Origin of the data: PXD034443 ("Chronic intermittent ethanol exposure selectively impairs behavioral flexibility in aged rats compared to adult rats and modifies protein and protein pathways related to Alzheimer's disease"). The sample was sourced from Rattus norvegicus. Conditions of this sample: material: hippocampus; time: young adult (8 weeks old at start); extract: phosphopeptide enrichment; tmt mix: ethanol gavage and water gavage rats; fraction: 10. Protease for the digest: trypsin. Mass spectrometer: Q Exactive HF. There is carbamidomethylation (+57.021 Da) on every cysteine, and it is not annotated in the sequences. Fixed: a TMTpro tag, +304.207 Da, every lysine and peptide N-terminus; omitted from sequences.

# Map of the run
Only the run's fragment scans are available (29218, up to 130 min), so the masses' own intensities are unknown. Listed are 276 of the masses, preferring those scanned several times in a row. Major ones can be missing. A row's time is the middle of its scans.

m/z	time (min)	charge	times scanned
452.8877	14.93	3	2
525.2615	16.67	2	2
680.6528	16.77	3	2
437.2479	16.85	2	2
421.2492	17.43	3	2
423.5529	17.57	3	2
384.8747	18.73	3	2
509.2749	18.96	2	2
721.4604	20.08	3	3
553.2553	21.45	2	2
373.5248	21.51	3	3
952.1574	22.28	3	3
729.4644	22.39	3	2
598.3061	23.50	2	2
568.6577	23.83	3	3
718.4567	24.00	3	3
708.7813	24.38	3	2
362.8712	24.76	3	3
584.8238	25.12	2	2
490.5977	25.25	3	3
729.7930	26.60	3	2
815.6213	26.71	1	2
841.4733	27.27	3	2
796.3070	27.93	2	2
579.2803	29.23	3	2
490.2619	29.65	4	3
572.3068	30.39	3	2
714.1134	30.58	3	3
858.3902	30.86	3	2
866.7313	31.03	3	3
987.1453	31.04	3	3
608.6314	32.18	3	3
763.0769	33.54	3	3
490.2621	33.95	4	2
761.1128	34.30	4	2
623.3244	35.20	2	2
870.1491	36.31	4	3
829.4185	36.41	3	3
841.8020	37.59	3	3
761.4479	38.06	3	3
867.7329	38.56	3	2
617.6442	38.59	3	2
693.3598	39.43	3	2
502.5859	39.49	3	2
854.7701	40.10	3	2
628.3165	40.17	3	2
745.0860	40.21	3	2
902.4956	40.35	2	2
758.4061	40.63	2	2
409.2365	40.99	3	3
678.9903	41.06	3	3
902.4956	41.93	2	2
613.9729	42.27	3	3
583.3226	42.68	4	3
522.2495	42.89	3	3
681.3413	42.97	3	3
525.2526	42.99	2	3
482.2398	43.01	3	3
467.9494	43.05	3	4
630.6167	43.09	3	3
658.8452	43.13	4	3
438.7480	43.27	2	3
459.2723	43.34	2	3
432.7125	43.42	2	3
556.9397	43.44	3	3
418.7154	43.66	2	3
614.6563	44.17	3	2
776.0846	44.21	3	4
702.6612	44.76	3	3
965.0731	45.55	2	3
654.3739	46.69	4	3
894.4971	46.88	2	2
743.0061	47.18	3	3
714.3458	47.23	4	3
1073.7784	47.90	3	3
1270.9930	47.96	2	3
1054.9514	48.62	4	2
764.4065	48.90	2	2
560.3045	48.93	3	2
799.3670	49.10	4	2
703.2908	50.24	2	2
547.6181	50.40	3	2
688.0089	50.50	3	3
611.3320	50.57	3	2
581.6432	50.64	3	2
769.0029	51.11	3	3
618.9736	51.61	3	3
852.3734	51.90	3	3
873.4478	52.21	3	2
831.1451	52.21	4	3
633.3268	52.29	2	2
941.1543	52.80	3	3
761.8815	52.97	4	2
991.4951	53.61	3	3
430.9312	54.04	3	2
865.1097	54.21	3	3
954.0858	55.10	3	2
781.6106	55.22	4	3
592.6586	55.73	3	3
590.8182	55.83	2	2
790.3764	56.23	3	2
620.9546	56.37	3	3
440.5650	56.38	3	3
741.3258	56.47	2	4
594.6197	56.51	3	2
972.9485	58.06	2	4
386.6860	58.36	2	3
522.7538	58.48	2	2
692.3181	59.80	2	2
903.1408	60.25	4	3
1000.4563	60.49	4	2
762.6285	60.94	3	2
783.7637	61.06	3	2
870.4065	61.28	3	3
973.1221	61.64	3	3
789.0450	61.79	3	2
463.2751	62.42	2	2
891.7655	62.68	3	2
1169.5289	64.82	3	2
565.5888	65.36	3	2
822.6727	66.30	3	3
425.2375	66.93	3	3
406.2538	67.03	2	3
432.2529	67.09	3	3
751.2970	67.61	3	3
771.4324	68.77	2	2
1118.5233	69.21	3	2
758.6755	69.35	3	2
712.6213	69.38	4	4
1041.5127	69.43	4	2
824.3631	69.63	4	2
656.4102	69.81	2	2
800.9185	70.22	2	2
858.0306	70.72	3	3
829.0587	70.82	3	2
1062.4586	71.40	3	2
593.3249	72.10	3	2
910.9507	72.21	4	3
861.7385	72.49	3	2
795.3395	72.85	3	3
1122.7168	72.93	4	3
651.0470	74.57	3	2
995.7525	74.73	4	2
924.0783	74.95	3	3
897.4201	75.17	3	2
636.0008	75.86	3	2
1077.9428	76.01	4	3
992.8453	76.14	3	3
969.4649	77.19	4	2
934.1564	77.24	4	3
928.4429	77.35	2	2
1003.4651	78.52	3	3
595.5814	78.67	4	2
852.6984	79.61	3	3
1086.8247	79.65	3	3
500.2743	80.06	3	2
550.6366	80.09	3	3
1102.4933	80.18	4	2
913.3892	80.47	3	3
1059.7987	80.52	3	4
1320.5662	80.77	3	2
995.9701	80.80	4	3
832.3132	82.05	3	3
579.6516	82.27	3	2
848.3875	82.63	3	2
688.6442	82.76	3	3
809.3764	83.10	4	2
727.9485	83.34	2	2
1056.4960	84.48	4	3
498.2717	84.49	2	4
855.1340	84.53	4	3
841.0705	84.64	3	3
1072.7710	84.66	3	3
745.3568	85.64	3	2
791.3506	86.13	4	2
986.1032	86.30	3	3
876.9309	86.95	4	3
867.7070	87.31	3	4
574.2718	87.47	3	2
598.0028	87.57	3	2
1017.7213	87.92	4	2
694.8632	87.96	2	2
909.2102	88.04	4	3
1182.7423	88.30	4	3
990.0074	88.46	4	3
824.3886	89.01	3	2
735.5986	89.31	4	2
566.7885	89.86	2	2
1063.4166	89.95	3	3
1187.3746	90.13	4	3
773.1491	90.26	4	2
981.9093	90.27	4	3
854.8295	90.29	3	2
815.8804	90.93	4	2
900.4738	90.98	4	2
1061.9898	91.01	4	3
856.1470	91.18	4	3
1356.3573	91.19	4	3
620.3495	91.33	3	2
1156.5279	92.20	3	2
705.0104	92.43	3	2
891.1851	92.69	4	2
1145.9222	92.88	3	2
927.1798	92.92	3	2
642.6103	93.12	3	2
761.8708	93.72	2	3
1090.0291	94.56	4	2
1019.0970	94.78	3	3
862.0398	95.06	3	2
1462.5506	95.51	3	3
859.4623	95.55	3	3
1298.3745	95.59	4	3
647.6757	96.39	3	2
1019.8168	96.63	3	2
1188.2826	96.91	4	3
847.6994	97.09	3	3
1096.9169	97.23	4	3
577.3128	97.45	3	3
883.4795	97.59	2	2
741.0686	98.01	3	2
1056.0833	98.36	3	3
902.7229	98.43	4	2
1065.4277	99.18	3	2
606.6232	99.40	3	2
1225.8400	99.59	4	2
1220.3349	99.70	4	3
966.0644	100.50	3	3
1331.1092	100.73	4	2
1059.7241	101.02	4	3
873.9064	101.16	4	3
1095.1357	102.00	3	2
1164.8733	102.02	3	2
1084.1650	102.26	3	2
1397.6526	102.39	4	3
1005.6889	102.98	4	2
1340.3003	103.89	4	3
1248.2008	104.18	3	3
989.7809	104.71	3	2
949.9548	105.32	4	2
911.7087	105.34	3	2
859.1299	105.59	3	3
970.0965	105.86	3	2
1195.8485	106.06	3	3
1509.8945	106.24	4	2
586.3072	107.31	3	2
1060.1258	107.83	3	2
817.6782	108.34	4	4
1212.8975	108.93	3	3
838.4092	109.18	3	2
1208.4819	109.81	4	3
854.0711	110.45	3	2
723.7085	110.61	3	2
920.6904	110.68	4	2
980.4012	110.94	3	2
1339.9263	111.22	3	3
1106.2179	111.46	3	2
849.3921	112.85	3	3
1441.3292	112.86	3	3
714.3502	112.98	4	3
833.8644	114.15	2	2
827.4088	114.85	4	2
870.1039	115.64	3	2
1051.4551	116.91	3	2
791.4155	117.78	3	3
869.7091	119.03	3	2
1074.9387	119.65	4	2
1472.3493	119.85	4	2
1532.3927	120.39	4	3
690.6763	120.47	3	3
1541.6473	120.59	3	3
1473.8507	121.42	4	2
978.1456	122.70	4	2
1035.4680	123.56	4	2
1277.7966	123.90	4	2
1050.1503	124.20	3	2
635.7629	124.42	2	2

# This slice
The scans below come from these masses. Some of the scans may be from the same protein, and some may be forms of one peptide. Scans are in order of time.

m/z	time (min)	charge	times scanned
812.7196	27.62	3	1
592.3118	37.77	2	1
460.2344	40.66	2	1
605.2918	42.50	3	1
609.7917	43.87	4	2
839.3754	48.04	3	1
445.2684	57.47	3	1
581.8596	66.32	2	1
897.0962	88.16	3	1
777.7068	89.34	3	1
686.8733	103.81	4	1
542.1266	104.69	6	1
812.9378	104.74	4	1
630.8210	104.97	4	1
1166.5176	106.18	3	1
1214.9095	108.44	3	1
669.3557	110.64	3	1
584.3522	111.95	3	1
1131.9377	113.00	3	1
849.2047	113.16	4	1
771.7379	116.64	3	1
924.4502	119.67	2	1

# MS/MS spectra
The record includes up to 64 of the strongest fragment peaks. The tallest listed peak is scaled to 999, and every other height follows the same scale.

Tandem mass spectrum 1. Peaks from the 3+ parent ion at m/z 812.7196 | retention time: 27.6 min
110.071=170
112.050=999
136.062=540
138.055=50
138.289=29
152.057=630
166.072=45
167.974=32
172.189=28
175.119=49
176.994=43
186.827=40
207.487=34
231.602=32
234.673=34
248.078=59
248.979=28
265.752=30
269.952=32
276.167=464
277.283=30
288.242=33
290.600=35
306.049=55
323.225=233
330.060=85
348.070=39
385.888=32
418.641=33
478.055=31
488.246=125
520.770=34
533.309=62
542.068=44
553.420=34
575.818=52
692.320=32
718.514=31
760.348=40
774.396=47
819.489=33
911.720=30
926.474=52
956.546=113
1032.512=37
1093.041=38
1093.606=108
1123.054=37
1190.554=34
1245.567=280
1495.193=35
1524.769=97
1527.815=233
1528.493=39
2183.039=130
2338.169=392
Fragment matches: {"y2": 276.167, "y13-H3PO4": 1245.567, "imm(H)": 110.071, "y4": 488.246, "b6": 956.546, "b7": 1093.606, "b12": 1524.769, "b8^2+": 575.818, "y1": 175.119, "y15-H3PO4^2+": 760.348, "b5": 819.489}
Leading candidate: LSQSVHHGASSEGSLS[+79.9663]PDTR
Confidence: more likely than not
Alternatives: LSQSVHHGASSEGS[+79.9663]LSPDTR, less likely

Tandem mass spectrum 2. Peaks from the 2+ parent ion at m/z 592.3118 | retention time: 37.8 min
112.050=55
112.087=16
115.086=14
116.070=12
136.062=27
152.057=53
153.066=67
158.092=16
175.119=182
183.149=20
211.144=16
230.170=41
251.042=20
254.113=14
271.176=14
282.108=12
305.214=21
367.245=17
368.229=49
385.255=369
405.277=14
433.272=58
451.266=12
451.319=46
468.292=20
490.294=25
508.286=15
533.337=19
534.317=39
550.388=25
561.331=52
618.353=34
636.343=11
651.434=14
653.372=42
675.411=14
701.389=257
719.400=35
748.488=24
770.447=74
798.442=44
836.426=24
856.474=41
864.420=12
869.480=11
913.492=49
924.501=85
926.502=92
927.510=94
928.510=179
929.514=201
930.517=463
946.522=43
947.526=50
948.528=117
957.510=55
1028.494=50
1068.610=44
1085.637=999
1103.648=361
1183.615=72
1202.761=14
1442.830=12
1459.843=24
Fragment matches: {"y3": 385.255, "b5-H3PO4": 701.389, "y1": 175.119, "precursor": 1183.615, "b1": 433.272, "b3": 561.331, "y3-NH3": 368.229, "b6-H3PO4": 798.442, "y7-H3PO4": 653.372, "b4": 618.353, "b2": 490.294, "tag ion": 305.214, "y4-H3PO4": 468.292, "a3": 533.337, "y3-H2O": 367.245, "y1-NH3": 158.092, "imm(R-NH3)": 112.087, "a1": 405.277, "y2-NH3": 271.176}
Leading candidate: QGAGT[+79.9663]PLR
Confidence: almost certain

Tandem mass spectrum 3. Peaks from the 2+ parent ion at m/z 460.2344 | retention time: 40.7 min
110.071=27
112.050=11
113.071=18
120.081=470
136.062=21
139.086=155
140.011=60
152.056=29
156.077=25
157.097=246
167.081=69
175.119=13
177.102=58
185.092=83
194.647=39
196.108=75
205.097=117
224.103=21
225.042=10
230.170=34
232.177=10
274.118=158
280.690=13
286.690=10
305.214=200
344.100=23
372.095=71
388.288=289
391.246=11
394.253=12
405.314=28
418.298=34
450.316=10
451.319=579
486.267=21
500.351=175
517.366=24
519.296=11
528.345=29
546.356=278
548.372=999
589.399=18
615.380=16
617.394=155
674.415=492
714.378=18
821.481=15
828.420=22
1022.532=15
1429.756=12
Fragment matches: nothing assigned
Leading candidate: none found

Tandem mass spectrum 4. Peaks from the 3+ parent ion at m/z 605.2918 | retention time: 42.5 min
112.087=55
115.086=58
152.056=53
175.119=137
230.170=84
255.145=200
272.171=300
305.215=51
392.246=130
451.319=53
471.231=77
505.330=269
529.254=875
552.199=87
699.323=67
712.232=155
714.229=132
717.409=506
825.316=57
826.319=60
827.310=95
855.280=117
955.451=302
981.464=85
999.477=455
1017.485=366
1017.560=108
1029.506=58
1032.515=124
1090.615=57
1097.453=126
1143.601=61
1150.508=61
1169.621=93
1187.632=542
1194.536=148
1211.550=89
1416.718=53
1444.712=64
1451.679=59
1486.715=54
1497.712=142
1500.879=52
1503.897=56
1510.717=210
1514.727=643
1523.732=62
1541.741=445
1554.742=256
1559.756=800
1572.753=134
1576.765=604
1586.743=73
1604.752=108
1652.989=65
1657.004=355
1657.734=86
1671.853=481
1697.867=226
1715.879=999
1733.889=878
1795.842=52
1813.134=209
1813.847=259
Fragment matches: {"y4": 529.254, "b9-H3PO4": 1187.632, "b4": 717.409, "y9-H3PO4": 999.477, "y2": 272.171, "b2": 505.330, "precursor": 1813.847, "y2-NH3": 255.145, "y1": 175.119, "b1": 392.246, "y9": 1097.453, "b7": 1017.560, "y11-H3PO4": 1211.550, "y6-H3PO4": 699.323, "b11-H3PO4": 1444.712, "imm(R-NH3)": 112.087, "tag ion": 305.215}
Leading candidate: SLPDSGRTS[+79.9663]PCPR
Confidence: highly likely
Alternatives: SLPDSGRT[+79.9663]SPCPR, less likely

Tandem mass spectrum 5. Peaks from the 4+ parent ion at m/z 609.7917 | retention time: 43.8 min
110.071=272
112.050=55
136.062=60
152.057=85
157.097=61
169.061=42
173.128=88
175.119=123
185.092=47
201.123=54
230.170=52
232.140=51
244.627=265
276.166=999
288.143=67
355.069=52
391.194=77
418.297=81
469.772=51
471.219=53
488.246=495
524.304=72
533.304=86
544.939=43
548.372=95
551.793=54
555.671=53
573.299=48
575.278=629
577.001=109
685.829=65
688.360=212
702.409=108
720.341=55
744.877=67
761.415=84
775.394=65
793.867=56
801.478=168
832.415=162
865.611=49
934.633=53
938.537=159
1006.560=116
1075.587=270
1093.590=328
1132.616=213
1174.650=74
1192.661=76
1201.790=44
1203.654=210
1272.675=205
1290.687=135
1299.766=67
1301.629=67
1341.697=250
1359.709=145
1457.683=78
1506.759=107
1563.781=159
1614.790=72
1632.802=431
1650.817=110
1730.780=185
Fragment matches: {"y2": 276.166, "y5": 575.278, "y4": 488.246, "imm(H)": 110.071, "b7-H3PO4": 1075.587, "y4^2+": 244.627, "b8-H3PO4": 1132.616, "y6": 688.360, "b9-H3PO4": 1203.654, "b14-H2O": 1730.780, "b5-H3PO4": 801.478, "y8": 832.415, "b13-H3PO4": 1563.781, "b6-H3PO4": 938.537, "b10-H3PO4": 1290.687, "y1": 175.119, "b14-H3PO4": 1650.817, "b4-H3PO4": 702.409, "b12-H3PO4": 1506.759, "internal-SL-CO": 173.128, "b1": 418.297, "b11-H2O": 1457.683, "y3": 391.194, "b9": 1301.629, "y5^2+": 288.143, "b10-H2O^2+": 685.829, "y7": 775.394, "internal-SP-CO": 157.097, "b12-H2O^2+": 793.867, "internal-SL": 201.123, "y4-NH3": 471.219, "b6-H3PO4^2+": 469.772, "internal-SP": 185.092}
Leading candidate: LS[+79.9663]QSVHHGASSEGSLSPDTR
Confidence: about even
Alternatives: LSQS[+79.9663]VHHGASSEGSLSPDTR, about even

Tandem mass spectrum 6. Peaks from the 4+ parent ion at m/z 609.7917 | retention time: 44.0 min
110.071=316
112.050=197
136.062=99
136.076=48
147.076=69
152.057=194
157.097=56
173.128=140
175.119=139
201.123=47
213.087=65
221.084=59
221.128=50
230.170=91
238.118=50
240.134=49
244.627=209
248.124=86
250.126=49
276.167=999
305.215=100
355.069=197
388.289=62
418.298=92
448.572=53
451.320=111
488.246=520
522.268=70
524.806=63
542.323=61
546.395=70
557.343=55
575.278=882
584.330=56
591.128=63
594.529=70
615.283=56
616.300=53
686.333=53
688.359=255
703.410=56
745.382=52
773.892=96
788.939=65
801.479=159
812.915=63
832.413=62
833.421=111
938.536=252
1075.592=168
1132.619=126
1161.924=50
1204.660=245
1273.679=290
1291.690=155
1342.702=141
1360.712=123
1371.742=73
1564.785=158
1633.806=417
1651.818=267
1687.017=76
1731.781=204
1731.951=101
Fragment matches: {"y2": 276.167, "y5": 575.278, "y4": 488.246, "imm(H)": 110.071, "y6": 688.359, "b6-H3PO4": 938.536, "y4^2+": 244.627, "b7-H3PO4": 1075.592, "b5-H3PO4": 801.479, "internal-SL-CO": 173.128, "y1": 175.119, "b8-H3PO4": 1132.619, "tag ion": 305.215, "b1": 418.298, "internal-PD": 213.087, "y8": 832.413, "internal-SL": 201.123}
Leading candidate: LS[+79.9663]QSVHHGASSEGSLSPDTR
Confidence: about even
Alternatives: LSQS[+79.9663]VHHGASSEGSLSPDTR, about even

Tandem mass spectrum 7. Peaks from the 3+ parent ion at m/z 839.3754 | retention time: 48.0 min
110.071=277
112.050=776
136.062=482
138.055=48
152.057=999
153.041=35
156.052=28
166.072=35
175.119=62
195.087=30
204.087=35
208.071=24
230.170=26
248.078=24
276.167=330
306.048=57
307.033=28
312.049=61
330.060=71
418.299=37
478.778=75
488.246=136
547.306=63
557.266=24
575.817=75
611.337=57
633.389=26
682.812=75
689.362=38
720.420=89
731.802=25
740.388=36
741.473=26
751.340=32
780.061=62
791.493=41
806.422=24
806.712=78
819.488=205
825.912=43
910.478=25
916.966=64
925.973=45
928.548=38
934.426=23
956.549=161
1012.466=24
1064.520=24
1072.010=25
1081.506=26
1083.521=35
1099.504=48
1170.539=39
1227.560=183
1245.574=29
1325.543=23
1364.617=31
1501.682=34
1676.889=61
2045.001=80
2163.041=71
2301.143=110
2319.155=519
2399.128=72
Fragment matches: {"y2": 276.167, "imm(H)": 110.071, "b5": 819.488, "b6": 956.549, "y4": 488.246, "b4": 720.420, "precursor-H3PO4^3+": 806.712, "b8^2+": 575.817, "b6^2+": 478.778, "b7^2+": 547.306, "y1": 175.119, "b9^2+": 611.337, "b14-H3PO4^2+": 825.912, "a5": 791.493, "a6": 928.548, "b11-H3PO4^2+": 689.362, "b1": 418.299, "b3": 633.389, "y14-H3PO4^2+": 731.802, "y5-H3PO4": 557.266, "y13-H3PO4": 1325.543}
Leading candidate: LSQSVHHGASS[+79.9663]EGSLS[+79.9663]PDTR
Confidence: about even
Alternatives: LSQSVHHGAS[+79.9663]SEGSLS[+79.9663]PDTR, less likely; LSQSVHHGASSEGS[+79.9663]LS[+79.9663]PDTR, less likely

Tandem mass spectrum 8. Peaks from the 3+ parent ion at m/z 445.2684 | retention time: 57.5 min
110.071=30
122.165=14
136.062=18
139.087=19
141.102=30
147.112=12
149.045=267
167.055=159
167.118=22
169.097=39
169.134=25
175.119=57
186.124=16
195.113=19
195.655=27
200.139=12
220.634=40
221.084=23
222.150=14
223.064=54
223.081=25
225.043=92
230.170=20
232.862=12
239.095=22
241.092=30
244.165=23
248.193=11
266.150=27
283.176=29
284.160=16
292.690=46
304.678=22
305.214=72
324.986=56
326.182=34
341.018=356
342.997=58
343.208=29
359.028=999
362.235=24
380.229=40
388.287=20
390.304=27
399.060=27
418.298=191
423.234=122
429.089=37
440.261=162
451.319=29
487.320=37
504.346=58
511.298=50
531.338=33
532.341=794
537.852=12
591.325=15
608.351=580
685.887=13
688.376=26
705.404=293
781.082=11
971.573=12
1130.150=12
Fragment matches: {"b2": 532.341, "y6": 608.351, "y7": 705.404, "b1": 418.298, "y4": 440.261, "y4-NH3": 423.234, "tag ion": 305.214, "a2": 504.346, "y1": 175.119, "y5": 511.298, "y4^2+": 220.634, "internal-PA": 169.097, "y3-NH3": 326.182, "internal-PA-CO": 141.102, "y3": 343.208, "a1": 390.304, "internal-PPA": 266.150, "y7-NH3": 688.376, "y6^2+": 304.678, "internal-PP-CO": 167.118, "internal-PP": 195.113, "y6-NH3": 591.325}
Leading candidate: LNPPPAPPAR
Confidence: almost certain

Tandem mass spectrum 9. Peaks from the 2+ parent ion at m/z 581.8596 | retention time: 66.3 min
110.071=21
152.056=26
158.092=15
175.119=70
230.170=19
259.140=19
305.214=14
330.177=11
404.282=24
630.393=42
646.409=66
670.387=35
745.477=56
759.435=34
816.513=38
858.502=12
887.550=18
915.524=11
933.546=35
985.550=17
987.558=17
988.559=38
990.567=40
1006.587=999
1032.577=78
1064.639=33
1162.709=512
Fragment matches: {"precursor": 1162.709, "y1": 175.119, "b3": 646.409, "b4": 745.477, "y6": 630.393, "b5": 816.513, "y7": 759.435, "b1": 404.282, "y2-NH3": 259.140, "b6": 887.550, "y1-NH3": 158.092, "tag ion": 305.214, "y3-NH3": 330.177}
Leading candidate: VELVAATR
Confidence: almost certain

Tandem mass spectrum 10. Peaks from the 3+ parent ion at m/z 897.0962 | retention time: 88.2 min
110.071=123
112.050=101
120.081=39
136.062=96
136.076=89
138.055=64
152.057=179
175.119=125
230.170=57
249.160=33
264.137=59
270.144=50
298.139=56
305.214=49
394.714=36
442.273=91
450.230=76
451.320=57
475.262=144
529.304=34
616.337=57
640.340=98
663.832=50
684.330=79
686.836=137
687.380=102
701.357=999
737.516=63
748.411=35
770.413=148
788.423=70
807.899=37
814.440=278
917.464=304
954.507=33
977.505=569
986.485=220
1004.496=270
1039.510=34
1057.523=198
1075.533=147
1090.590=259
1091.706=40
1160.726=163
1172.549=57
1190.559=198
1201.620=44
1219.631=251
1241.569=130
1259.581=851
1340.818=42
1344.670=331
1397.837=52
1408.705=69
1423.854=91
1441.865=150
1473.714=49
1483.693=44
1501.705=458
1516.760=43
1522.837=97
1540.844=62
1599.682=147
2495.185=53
Fragment matches: {"y6": 701.357, "b10-H3PO4": 1259.581, "y8": 977.505, "b12-H3PO4": 1501.705, "b6": 917.464, "y7": 814.440, "b7": 1004.496, "y9": 1090.590, "y10": 1219.631, "b7-H2O": 986.485, "b9": 1190.559, "b8-H2O": 1057.523, "b5-H2O": 770.413, "b8": 1075.533, "b12": 1599.682, "y4": 475.262, "b11-H3PO4^2+": 686.836, "y1": 175.119, "imm(H)": 110.071, "b4": 687.380, "b1": 442.273, "imm(Y)": 136.076, "y6-NH3": 684.330, "b6-H2O^2+": 450.230, "b5": 788.423, "b9-H2O": 1172.549, "b3": 616.337, "internal-PEA": 298.139, "tag ion": 305.214, "y10-H2O": 1201.620, "y13-H3PO4": 1516.760, "b13-H3PO4^2+": 807.899, "b5^2+": 394.714, "b2": 529.304}
Leading candidate: HSSATESADS[+79.9663]IEIYIPEAQTR
Confidence: almost certain

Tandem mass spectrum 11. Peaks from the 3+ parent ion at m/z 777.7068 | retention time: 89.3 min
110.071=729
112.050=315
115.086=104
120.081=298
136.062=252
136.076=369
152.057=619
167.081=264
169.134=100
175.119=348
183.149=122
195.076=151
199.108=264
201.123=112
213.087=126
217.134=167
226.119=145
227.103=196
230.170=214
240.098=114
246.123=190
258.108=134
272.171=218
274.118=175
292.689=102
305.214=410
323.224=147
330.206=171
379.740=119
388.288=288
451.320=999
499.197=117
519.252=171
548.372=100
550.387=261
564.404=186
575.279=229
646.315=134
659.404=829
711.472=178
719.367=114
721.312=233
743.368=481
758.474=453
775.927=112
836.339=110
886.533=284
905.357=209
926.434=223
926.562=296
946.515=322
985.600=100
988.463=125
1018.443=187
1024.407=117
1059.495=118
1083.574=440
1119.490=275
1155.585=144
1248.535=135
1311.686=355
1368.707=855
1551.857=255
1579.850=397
Fragment matches: {"b4": 659.404, "b5": 758.474, "tag ion": 305.214, "y1": 175.119, "b6": 886.533, "y10-H3PO4": 1119.490, "y6": 721.312, "y8-H3PO4": 905.357, "y9-H3PO4": 1018.443, "y4": 519.252, "y11-H3PO4": 1248.535, "y7": 836.339, "b7": 985.600}
Leading candidate: PSIGVQVETIS[+79.9663]DSDTENR
Confidence: almost certain

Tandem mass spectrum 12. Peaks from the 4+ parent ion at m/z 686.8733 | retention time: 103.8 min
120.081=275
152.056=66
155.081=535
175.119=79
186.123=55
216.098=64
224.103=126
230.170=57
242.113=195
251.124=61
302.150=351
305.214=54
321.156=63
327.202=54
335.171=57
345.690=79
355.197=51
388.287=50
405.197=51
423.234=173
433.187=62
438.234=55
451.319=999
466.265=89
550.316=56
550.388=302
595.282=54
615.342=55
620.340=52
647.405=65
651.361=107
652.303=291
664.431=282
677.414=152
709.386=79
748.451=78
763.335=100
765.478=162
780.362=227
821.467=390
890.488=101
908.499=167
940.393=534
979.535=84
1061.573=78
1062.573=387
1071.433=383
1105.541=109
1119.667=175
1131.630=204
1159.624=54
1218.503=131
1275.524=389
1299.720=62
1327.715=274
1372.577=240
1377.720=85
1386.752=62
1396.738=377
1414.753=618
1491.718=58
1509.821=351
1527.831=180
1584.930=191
Fragment matches: {"y1": 451.319, "b13-H3PO4": 1414.753, "internal-PG": 155.081, "b6": 821.467, "b9-H3PO4": 1062.573, "y2": 550.388, "y3": 664.431, "b12-H3PO4": 1327.715, "internal-PGS": 242.113, "y13": 1584.930, "b14-H3PO4": 1527.831, "y8": 1119.667, "b7": 908.499, "y4": 765.478, "internal-PGS-H2O": 224.103, "b4": 651.361, "b7-H2O": 890.488, "internal-PPASL": 466.265, "b8": 979.535, "y4-NH3": 748.451, "y3-NH3": 647.405, "internal-TN": 216.098, "b3": 550.316, "tag ion": 305.214, "b10-H3PO4": 1159.624, "internal-SLPG": 355.197}
Leading candidate: GSTTGLSAT[+79.9663]PPASLPGSLTNVK
Confidence: highly likely

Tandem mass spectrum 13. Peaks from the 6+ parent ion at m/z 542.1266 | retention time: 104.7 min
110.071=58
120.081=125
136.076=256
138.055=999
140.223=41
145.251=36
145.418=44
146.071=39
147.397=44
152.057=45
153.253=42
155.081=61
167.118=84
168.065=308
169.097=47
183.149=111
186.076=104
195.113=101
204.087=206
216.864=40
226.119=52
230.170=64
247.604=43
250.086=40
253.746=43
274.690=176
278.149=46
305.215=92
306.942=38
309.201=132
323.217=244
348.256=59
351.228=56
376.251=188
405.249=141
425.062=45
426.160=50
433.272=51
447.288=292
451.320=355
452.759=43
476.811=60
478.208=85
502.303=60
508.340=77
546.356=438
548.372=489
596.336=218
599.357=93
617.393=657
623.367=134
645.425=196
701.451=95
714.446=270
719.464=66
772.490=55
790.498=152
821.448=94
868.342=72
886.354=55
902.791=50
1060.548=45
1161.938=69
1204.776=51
Fragment matches: {"b4": 617.393, "y2": 548.372, "b3": 546.356, "y1": 451.320, "b2": 447.288, "b5": 714.446, "y3^2+": 323.217, "y3": 645.425, "b1": 376.251, "y2^2+": 274.690, "internal-PPPL": 405.249, "internal-PPPPPL": 599.357, "tag ion": 305.215, "y6^2+": 476.811, "internal-PPPPL": 502.303, "a1": 348.256}
Leading candidate: AAVAPPPPPLPGSSNSGSET[+79.9663]PPPLPPK
Confidence: less likely
Alternatives: AAVAPPPPPLPGSS[+79.9663]NSGSETPPPLPPK, less likely; AAVAPPPPPLPGS[+79.9663]SNSGSETPPPLPPK, less likely; AAVAPPPPPLPGSSNS[+79.9663]GSETPPPLPPK, less likely

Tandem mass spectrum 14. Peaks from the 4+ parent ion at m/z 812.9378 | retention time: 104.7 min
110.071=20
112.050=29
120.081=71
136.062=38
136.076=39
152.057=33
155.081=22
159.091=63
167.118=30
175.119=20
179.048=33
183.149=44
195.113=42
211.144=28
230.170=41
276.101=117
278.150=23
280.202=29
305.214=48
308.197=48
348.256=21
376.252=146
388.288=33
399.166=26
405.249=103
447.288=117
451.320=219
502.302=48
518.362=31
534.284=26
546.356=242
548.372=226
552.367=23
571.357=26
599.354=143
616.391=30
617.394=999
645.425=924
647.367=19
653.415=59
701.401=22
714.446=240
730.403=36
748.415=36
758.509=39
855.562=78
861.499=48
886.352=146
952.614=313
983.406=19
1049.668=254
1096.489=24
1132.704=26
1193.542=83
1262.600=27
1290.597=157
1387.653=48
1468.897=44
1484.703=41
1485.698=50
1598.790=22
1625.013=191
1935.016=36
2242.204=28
Fragment matches: {"b4": 617.394, "y3": 645.425, "y6": 952.614, "y7": 1049.668, "b3": 546.356, "b5": 714.446, "y2": 548.372, "y1": 451.320, "b1": 376.252, "internal-PPPPPL": 599.354, "b2": 447.288, "internal-PPPL": 405.249, "y5": 855.562, "tag ion": 305.214, "internal-PPL": 308.197, "internal-PPPPL": 502.302, "internal-PL-CO": 183.149, "internal-PP": 195.113, "y4": 758.509, "y17-H3PO4": 1935.016, "a3": 518.362, "internal-PP-CO": 167.118, "y20-H3PO4": 2242.204, "internal-PL": 211.144, "y8-H3PO4": 1132.704, "internal-PG": 155.081, "a1": 348.256}
Leading candidate: AAVAPPPPPLPGSSNSGSET[+79.9663]PPPLPPK selected as M+1
Confidence: about even
Alternatives: AAVAPPPPPLPGSSNS[+79.9663]GSETPPPLPPK selected as M+1, less likely; AAVAPPPPPLPGSS[+79.9663]NSGSETPPPLPPK selected as M+1, less likely; AAVAPPPPPLPGS[+79.9663]SNSGSETPPPLPPK selected as M+1, less likely

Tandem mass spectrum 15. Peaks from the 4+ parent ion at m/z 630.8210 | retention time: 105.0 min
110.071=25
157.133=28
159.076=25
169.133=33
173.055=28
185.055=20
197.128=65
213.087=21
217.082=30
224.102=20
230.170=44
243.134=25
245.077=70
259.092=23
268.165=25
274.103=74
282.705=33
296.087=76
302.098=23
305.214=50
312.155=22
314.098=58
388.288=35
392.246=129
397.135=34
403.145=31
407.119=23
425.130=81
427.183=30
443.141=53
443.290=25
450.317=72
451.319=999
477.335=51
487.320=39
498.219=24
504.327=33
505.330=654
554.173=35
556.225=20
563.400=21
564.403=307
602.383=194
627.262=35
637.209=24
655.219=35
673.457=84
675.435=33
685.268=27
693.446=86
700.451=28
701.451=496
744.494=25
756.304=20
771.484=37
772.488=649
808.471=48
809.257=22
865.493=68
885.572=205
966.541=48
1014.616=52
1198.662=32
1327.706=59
Fragment matches: {"y1": 451.319, "b2": 505.330, "b5": 772.488, "b4": 701.451, "y2": 564.403, "b6": 885.572, "b3": 602.383, "b1": 392.246, "y3": 693.446, "a4": 673.457, "internal-TGD": 274.103, "internal-DE": 245.077, "y5": 865.493, "internal-PV": 197.128, "b10-H3PO4": 1327.706, "b7": 1014.616, "a2": 477.335, "tag ion": 305.214, "y6": 966.541, "y4": 808.471, "b2-H2O": 487.320, "y2^2+": 282.705, "y3-H2O": 675.435, "internal-PV-CO": 169.133, "b9-H3PO4": 1198.662, "internal-ETGD": 403.145, "internal-DE-CO": 217.082, "internal-GD": 173.055, "internal-PVA": 268.165, "internal-TG": 159.076, "a5": 744.494, "internal-LE": 243.134, "internal-GDE": 302.098, "internal-EE": 259.092}
Leading candidate: SLPVALES[+79.9663]DEETGDELK
Confidence: almost certain

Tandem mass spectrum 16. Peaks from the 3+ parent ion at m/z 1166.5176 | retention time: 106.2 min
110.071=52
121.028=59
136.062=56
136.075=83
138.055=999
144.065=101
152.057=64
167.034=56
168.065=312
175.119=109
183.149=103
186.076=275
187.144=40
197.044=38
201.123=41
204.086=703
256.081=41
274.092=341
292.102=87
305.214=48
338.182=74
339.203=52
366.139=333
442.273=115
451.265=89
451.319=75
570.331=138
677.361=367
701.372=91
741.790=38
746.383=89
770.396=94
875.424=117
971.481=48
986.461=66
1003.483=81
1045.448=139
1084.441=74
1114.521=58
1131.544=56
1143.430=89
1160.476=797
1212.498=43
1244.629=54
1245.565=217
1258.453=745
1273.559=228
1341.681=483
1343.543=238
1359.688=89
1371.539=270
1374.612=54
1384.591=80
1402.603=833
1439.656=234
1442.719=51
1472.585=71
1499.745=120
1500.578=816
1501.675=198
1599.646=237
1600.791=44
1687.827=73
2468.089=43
Fragment matches: {"b9-H3PO4": 1402.603, "b9": 1500.578, "b7-H3PO4": 1160.476, "b7": 1258.453, "y11-H3PO4": 1341.681, "y5": 677.361, "b8": 1371.539, "a8": 1343.543, "b10": 1599.646, "y11": 1439.656, "b8-H3PO4": 1273.559, "b10-H3PO4": 1501.675, "b6-H3PO4": 1045.448, "b2": 570.331, "y13-H3PO4": 1499.745, "y7-H3PO4": 875.424, "b1": 442.273, "y1": 175.119, "b4-H3PO4": 770.396, "b3": 701.372, "b6": 1143.430, "y6-H3PO4": 746.383, "y3": 451.265, "imm(Y)": 136.075, "y8-H3PO4": 1003.483, "y8-NH3": 1084.441, "y2": 338.182, "y15-H3PO4": 1687.827, "a9": 1472.585, "y9-H3PO4": 1131.544, "y10-H3PO4": 1244.629, "imm(H)": 110.071, "internal-PLQ": 339.203, "y12-H3PO4": 1442.719, "tag ion": 305.214, "y14-H3PO4": 1600.791, "y9-NH3": 1212.498, "internal-LS": 201.123, "b9-H2O^2+": 741.790}
Leading candidate: HQMS[+79.9663]CDDIEVLSTGTPLQQES[+79.9663]PELYR
Confidence: almost certain

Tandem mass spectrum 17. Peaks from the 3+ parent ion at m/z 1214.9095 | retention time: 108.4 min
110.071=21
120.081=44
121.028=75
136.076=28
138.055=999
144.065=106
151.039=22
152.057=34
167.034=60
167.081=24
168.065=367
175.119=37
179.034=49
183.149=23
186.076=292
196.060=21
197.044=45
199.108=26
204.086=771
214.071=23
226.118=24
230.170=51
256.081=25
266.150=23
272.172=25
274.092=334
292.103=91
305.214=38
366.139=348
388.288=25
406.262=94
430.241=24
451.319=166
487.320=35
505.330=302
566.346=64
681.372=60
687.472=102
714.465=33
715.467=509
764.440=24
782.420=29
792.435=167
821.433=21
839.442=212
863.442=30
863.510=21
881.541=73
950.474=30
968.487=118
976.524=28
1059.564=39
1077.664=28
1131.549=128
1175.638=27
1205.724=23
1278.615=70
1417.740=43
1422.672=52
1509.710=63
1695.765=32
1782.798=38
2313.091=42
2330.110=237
Fragment matches: {"y8": 792.435, "imm(F)": 120.081, "y15": 1417.740, "b8-H3PO4": 1059.564, "tag ion": 305.214, "y1": 175.119, "b6": 863.442, "b7": 976.524, "y4": 430.241}
Leading candidate: GTTPSDLT[+79.9663]PDDS[+79.9663]PLQSFPASPTATPPPAPASR selected as M+2
Confidence: less likely
Alternatives: GTTPSDLT[+79.9663]PDDSPLQS[+79.9663]FPASPTATPPPAPASR selected as M+2, less likely; GTTPSDLT[+79.9663]PDDSPLQSFPASPTAT[+79.9663]PPPAPASR selected as M+2, less likely

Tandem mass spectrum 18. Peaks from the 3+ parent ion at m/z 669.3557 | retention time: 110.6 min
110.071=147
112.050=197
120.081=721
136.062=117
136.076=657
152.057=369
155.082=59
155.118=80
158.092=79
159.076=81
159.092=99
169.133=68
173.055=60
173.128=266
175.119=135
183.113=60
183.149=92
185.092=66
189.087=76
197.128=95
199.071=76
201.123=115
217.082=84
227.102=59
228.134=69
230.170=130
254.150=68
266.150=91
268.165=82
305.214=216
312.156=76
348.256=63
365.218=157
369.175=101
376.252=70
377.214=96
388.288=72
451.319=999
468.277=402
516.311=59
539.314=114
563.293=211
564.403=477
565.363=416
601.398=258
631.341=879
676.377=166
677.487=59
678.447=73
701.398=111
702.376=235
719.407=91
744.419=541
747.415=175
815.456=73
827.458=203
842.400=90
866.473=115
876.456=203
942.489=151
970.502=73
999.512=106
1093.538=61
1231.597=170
Fragment matches: {"y1": 451.319, "b2": 631.341, "imm(Y)": 136.076, "y2": 564.403, "b1": 468.277, "tag ion": 305.214, "b4": 827.458, "b8-H3PO4": 1231.597, "b5": 942.489, "b6": 999.512, "internal-PVDG": 369.175, "internal-PVD": 312.156, "y3": 677.487}
Leading candidate: YYPVDGYS[+79.9663]LLK
Confidence: highly likely

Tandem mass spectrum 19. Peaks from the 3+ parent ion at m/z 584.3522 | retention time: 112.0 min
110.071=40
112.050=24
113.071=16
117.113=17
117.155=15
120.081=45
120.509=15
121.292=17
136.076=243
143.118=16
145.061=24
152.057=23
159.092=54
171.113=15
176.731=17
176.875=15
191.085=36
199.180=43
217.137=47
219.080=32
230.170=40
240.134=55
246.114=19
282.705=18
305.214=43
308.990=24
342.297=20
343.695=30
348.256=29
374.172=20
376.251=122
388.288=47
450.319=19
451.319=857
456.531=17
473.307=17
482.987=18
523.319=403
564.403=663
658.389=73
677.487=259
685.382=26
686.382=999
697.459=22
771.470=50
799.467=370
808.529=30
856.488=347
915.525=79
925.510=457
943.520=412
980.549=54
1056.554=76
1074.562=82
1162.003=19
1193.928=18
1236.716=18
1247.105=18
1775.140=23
Fragment matches: {"b3": 686.382, "y1": 451.319, "y2": 564.403, "b6-H2O": 925.510, "b6": 943.520, "b2": 523.319, "b4": 799.467, "b5": 856.488, "y3": 677.487, "imm(Y)": 136.076, "b1": 376.251, "b7": 1074.562, "a6": 915.525, "b7-H2O": 1056.554, "a3": 658.389, "a4": 771.470, "imm(F)": 120.081, "tag ion": 305.214, "internal-SM-CO": 191.085, "internal-SM": 219.080, "y4": 808.529, "a1": 348.256, "internal-GS": 145.061, "y2^2+": 282.705, "internal-LG-CO": 143.118, "internal-LG": 171.113}
Leading candidate: AFYLGSMLIK
Confidence: almost certain

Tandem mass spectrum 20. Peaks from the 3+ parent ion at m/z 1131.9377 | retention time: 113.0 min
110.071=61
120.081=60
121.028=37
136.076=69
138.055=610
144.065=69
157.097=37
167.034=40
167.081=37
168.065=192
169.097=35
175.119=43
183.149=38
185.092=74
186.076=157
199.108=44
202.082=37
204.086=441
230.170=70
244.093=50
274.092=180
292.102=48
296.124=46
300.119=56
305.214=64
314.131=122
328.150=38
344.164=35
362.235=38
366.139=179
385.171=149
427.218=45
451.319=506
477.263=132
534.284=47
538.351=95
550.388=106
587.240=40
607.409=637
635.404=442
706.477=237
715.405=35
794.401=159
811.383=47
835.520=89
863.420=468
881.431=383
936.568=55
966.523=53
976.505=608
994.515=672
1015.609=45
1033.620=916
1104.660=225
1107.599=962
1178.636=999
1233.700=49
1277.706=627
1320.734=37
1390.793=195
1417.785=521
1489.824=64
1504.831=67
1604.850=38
Fragment matches: {"b9": 1178.636, "b8": 1107.599, "y7": 1033.620, "b7": 994.515, "y3": 607.409, "b10": 1277.706, "b7-H2O": 976.505, "y11": 1417.785, "y1": 451.319, "b6-H2O": 863.420, "b6": 881.431, "y4": 706.477, "y8": 1104.660, "b11": 1390.793, "b5": 794.401, "internal-APSE": 385.171, "b2": 477.263, "y2": 550.388, "y5": 835.520, "internal-PS": 185.092, "imm(Y)": 136.076, "b12": 1504.831, "tag ion": 305.214, "y6": 936.568, "a7": 966.523, "internal-QD": 244.093, "y9": 1233.700, "b3": 534.284, "y7-H2O": 1015.609, "internal-PTEV": 427.218, "internal-PT": 199.108, "internal-PTE": 328.150, "b1": 362.235, "internal-NS": 202.082, "y10": 1320.734, "internal-VG": 157.097, "internal-PS-H2O": 167.081, "internal-AP": 169.097}
Leading candidate: GDGPYSLIAVINSAQDAPSEAPTEVGVK
Confidence: almost certain

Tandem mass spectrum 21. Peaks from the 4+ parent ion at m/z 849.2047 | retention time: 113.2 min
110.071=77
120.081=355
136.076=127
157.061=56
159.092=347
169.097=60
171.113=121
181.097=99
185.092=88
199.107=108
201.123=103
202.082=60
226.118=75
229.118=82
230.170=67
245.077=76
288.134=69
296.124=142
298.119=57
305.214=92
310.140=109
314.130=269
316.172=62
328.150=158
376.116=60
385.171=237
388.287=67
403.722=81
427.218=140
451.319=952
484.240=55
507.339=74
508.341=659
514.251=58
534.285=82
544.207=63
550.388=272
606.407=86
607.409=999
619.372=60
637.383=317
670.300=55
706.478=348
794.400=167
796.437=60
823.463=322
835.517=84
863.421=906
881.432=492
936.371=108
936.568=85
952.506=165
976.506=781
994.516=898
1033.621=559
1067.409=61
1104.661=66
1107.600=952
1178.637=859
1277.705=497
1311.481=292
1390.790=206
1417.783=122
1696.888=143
The same neutral mass as scan 20, in a different charge state and at about the same time. Shared peaks include that scan's y2, y3, y4, y5, y6, y7, y8 and y11.
Fragment matches: {"y3": 607.409, "b8": 1107.600, "y1": 451.319, "b6-H2O": 863.421, "b7": 994.516, "b9": 1178.637, "b7-H2O": 976.506, "y7": 1033.621, "b10": 1277.705, "b6": 881.432, "y4": 706.478, "y2": 550.388, "internal-APSE": 385.171, "b11": 1390.790, "b5": 794.400, "internal-PTE": 328.150, "internal-PTEV": 427.218, "imm(Y)": 136.076, "y11": 1417.783, "internal-AV": 171.113, "internal-PTE-H2O": 310.140, "internal-PT": 199.107, "internal-SL": 201.123, "internal-PT-H2O": 181.097, "tag ion": 305.214, "internal-PS": 185.092, "y6": 936.568, "y5": 835.517, "b3": 534.285, "internal-EV": 229.118, "y8": 1104.661, "internal-AP": 169.097, "internal-NS": 202.082, "internal-PTEVG": 484.240}
Leading candidate: GDGPYSLIAVINSAQDAPSEAPTEVGVK
Confidence: almost certain

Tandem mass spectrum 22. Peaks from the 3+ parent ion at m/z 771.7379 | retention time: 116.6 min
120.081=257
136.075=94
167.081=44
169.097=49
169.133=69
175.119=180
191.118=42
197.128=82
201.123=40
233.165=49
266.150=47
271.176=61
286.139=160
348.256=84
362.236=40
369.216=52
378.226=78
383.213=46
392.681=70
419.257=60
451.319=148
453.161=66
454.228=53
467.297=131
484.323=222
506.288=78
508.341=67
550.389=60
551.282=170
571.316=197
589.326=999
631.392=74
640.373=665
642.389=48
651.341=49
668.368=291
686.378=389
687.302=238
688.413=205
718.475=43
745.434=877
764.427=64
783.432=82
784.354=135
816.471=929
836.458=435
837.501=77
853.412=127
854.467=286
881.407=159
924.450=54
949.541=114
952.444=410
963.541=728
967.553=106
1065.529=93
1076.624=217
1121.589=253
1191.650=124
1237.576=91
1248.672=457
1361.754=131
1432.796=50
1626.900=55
Fragment matches: {"b4-H3PO4": 589.326, "y8": 816.471, "y7": 745.434, "y9": 963.541, "y12": 1248.672, "b7": 952.444, "b5-H3PO4": 686.378, "b7-H3PO4": 854.467, "imm(F)": 120.081, "b4": 687.302, "y4": 484.323, "y10": 1076.624, "y6": 688.413, "y1": 175.119, "internal-PPALGD": 551.282, "internal-LGD": 286.139, "b6": 881.407, "b5": 784.354, "y13": 1361.754, "y4-NH3": 467.297, "a6": 853.412, "y11": 1191.650, "b8-H3PO4": 967.553, "b8": 1065.529, "b10": 1237.576, "internal-PV": 197.128, "b6-H3PO4": 783.432, "b3": 506.288, "y5": 631.392, "internal-PV-CO": 169.133, "y2-NH3": 271.176, "b2": 419.257, "y16": 1626.900, "a7": 924.450, "internal-PALGD": 454.228, "y14": 1432.796, "internal-PA": 169.097, "internal-PPA": 266.150, "b1": 362.236}
Leading candidate: GGST[+79.9663]PPALGDLFAGGFPVLR
Confidence: highly likely
Alternatives: GGS[+79.9663]TPPALGDLFAGGFPVLR, less likely

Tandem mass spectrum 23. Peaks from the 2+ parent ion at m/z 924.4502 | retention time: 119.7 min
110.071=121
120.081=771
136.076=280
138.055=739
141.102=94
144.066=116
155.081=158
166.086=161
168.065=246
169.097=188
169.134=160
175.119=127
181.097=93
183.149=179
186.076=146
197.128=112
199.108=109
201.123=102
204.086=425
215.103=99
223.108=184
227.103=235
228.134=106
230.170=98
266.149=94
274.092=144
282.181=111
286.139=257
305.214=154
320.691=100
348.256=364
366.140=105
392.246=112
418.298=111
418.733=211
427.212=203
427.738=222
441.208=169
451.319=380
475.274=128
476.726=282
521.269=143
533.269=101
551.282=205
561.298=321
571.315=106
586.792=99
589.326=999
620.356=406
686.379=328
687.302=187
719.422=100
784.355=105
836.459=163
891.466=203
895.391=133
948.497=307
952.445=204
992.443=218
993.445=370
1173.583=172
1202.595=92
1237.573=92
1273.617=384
Relative to scan 22, this peptide measures about 465.31 Da lighter. Recurring here: that scan's b4, b5, b7 and b10. Moved by the same mass: scan 22's y5 to 166.086 (y1 here), y6 to 223.108 (y2 here).
Fragment matches: {"b4-H3PO4": 589.326, "imm(F)": 120.081, "b5-H3PO4": 686.379, "internal-LGD": 286.139, "internal-PPALGD": 551.282, "b7": 952.445, "b4": 687.302, "y2": 223.108, "y1": 166.086, "tag ion": 305.214, "internal-PAL": 282.181, "b5": 784.355, "internal-PPA": 266.149, "b10": 1237.573}
Leading candidate: GGST[+79.9663]PPALGDLFAGGF
Confidence: more likely than not
Alternatives: GGS[+79.9663]TPPALGDLFAGGF, less likely

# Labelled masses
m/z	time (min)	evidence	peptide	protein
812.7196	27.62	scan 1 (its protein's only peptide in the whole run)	LSQSVHHGASSEGSLS[+79.9663]PDTR (site uncertain)	Wasf3 (rests on one peptide)
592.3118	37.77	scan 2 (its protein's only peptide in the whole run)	QGAGT[+79.9663]PLR	Tprg1l (rests on one peptide)
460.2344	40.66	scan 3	unknown	-
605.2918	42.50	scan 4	SLPDSGRTS[+79.9663]PCPR (site uncertain)	Dlgap3
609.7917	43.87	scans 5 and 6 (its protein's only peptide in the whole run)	LS[+79.9663]QSVHHGASSEGSLSPDTR (site uncertain)	Wasf3 (rests on one peptide)
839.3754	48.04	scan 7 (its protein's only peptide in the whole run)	LSQSVHHGASS[+79.9663]EGSLS[+79.9663]PDTR (site uncertain)	Wasf3 (rests on one peptide)
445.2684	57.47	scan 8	LNPPPAPPAR	Wipf3
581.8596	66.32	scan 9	VELVAATR	Ttyh1
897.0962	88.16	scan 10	HSSATESADS[+79.9663]IEIYIPEAQTR	Dlgap3
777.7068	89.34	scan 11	PSIGVQVETIS[+79.9663]DSDTENR	Dlgap3
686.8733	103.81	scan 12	GSTTGLSAT[+79.9663]PPASLPGSLTNVK	Braf
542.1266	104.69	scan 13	AAVAPPPPPLPGSSNSGSET[+79.9663]PPPLPPK (only a guess)	Wipf3, if the peptide is right
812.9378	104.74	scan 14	AAVAPPPPPLPGSSNSGSET[+79.9663]PPPLPPK selected as M+1 (site uncertain)	Wipf3
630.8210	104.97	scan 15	SLPVALES[+79.9663]DEETGDELK	Jph3
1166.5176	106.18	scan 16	HQMS[+79.9663]CDDIEVLSTGTPLQQES[+79.9663]PELYR	Jph3
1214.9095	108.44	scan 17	GTTPSDLT[+79.9663]PDDS[+79.9663]PLQSFPASPTATPPPAPASR selected as M+2 (only a guess)	Jph3, if the peptide is right
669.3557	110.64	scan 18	YYPVDGYS[+79.9663]LLK	Anks1b (or a close relative)
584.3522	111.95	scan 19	AFYLGSMLIK	Anks1b (or a close relative)
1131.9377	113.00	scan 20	GDGPYSLIAVINSAQDAPSEAPTEVGVK	Cntn1
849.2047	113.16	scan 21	GDGPYSLIAVINSAQDAPSEAPTEVGVK	Cntn1
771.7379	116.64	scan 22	GGST[+79.9663]PPALGDLFAGGFPVLR (site uncertain)	Wipf3
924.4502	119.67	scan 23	GGST[+79.9663]PPALGDLFAGGF (uncertain)	Wipf3, if the peptide is right

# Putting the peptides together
- Scans 4, 10 and 11: 3 peptides of Disks large-associated protein 3 (Dlgap3, P97838). These scans cover residues 631-648, 779-791 and 956-976 of its 977 residues.
- Scans 8, 14 and 22: 3 peptides of WAS/WASL-interacting protein family member 3 (Wipf3, Q9Z0G8). These scans cover residues 92-111, 321-347 and 384-393 of its 485 residues. Scans 13 and 23 may belong here too.
- Scans 15 and 16: 2 peptides of Junctophilin (Jph3, D3ZWH2). These scans cover residues 437-462 and 704-720 of its 749 residues. Scan 17 may belong here too.
- Scans 18 and 19: 2 peptides of Isoform 3 of Ankyrin repeat and sterile alpha motif domain-containing protein 1B (Anks1b, P0C6S7-3). These scans cover residues 14-24 and 314-323 of its 510 residues. Each could also come from a close relative.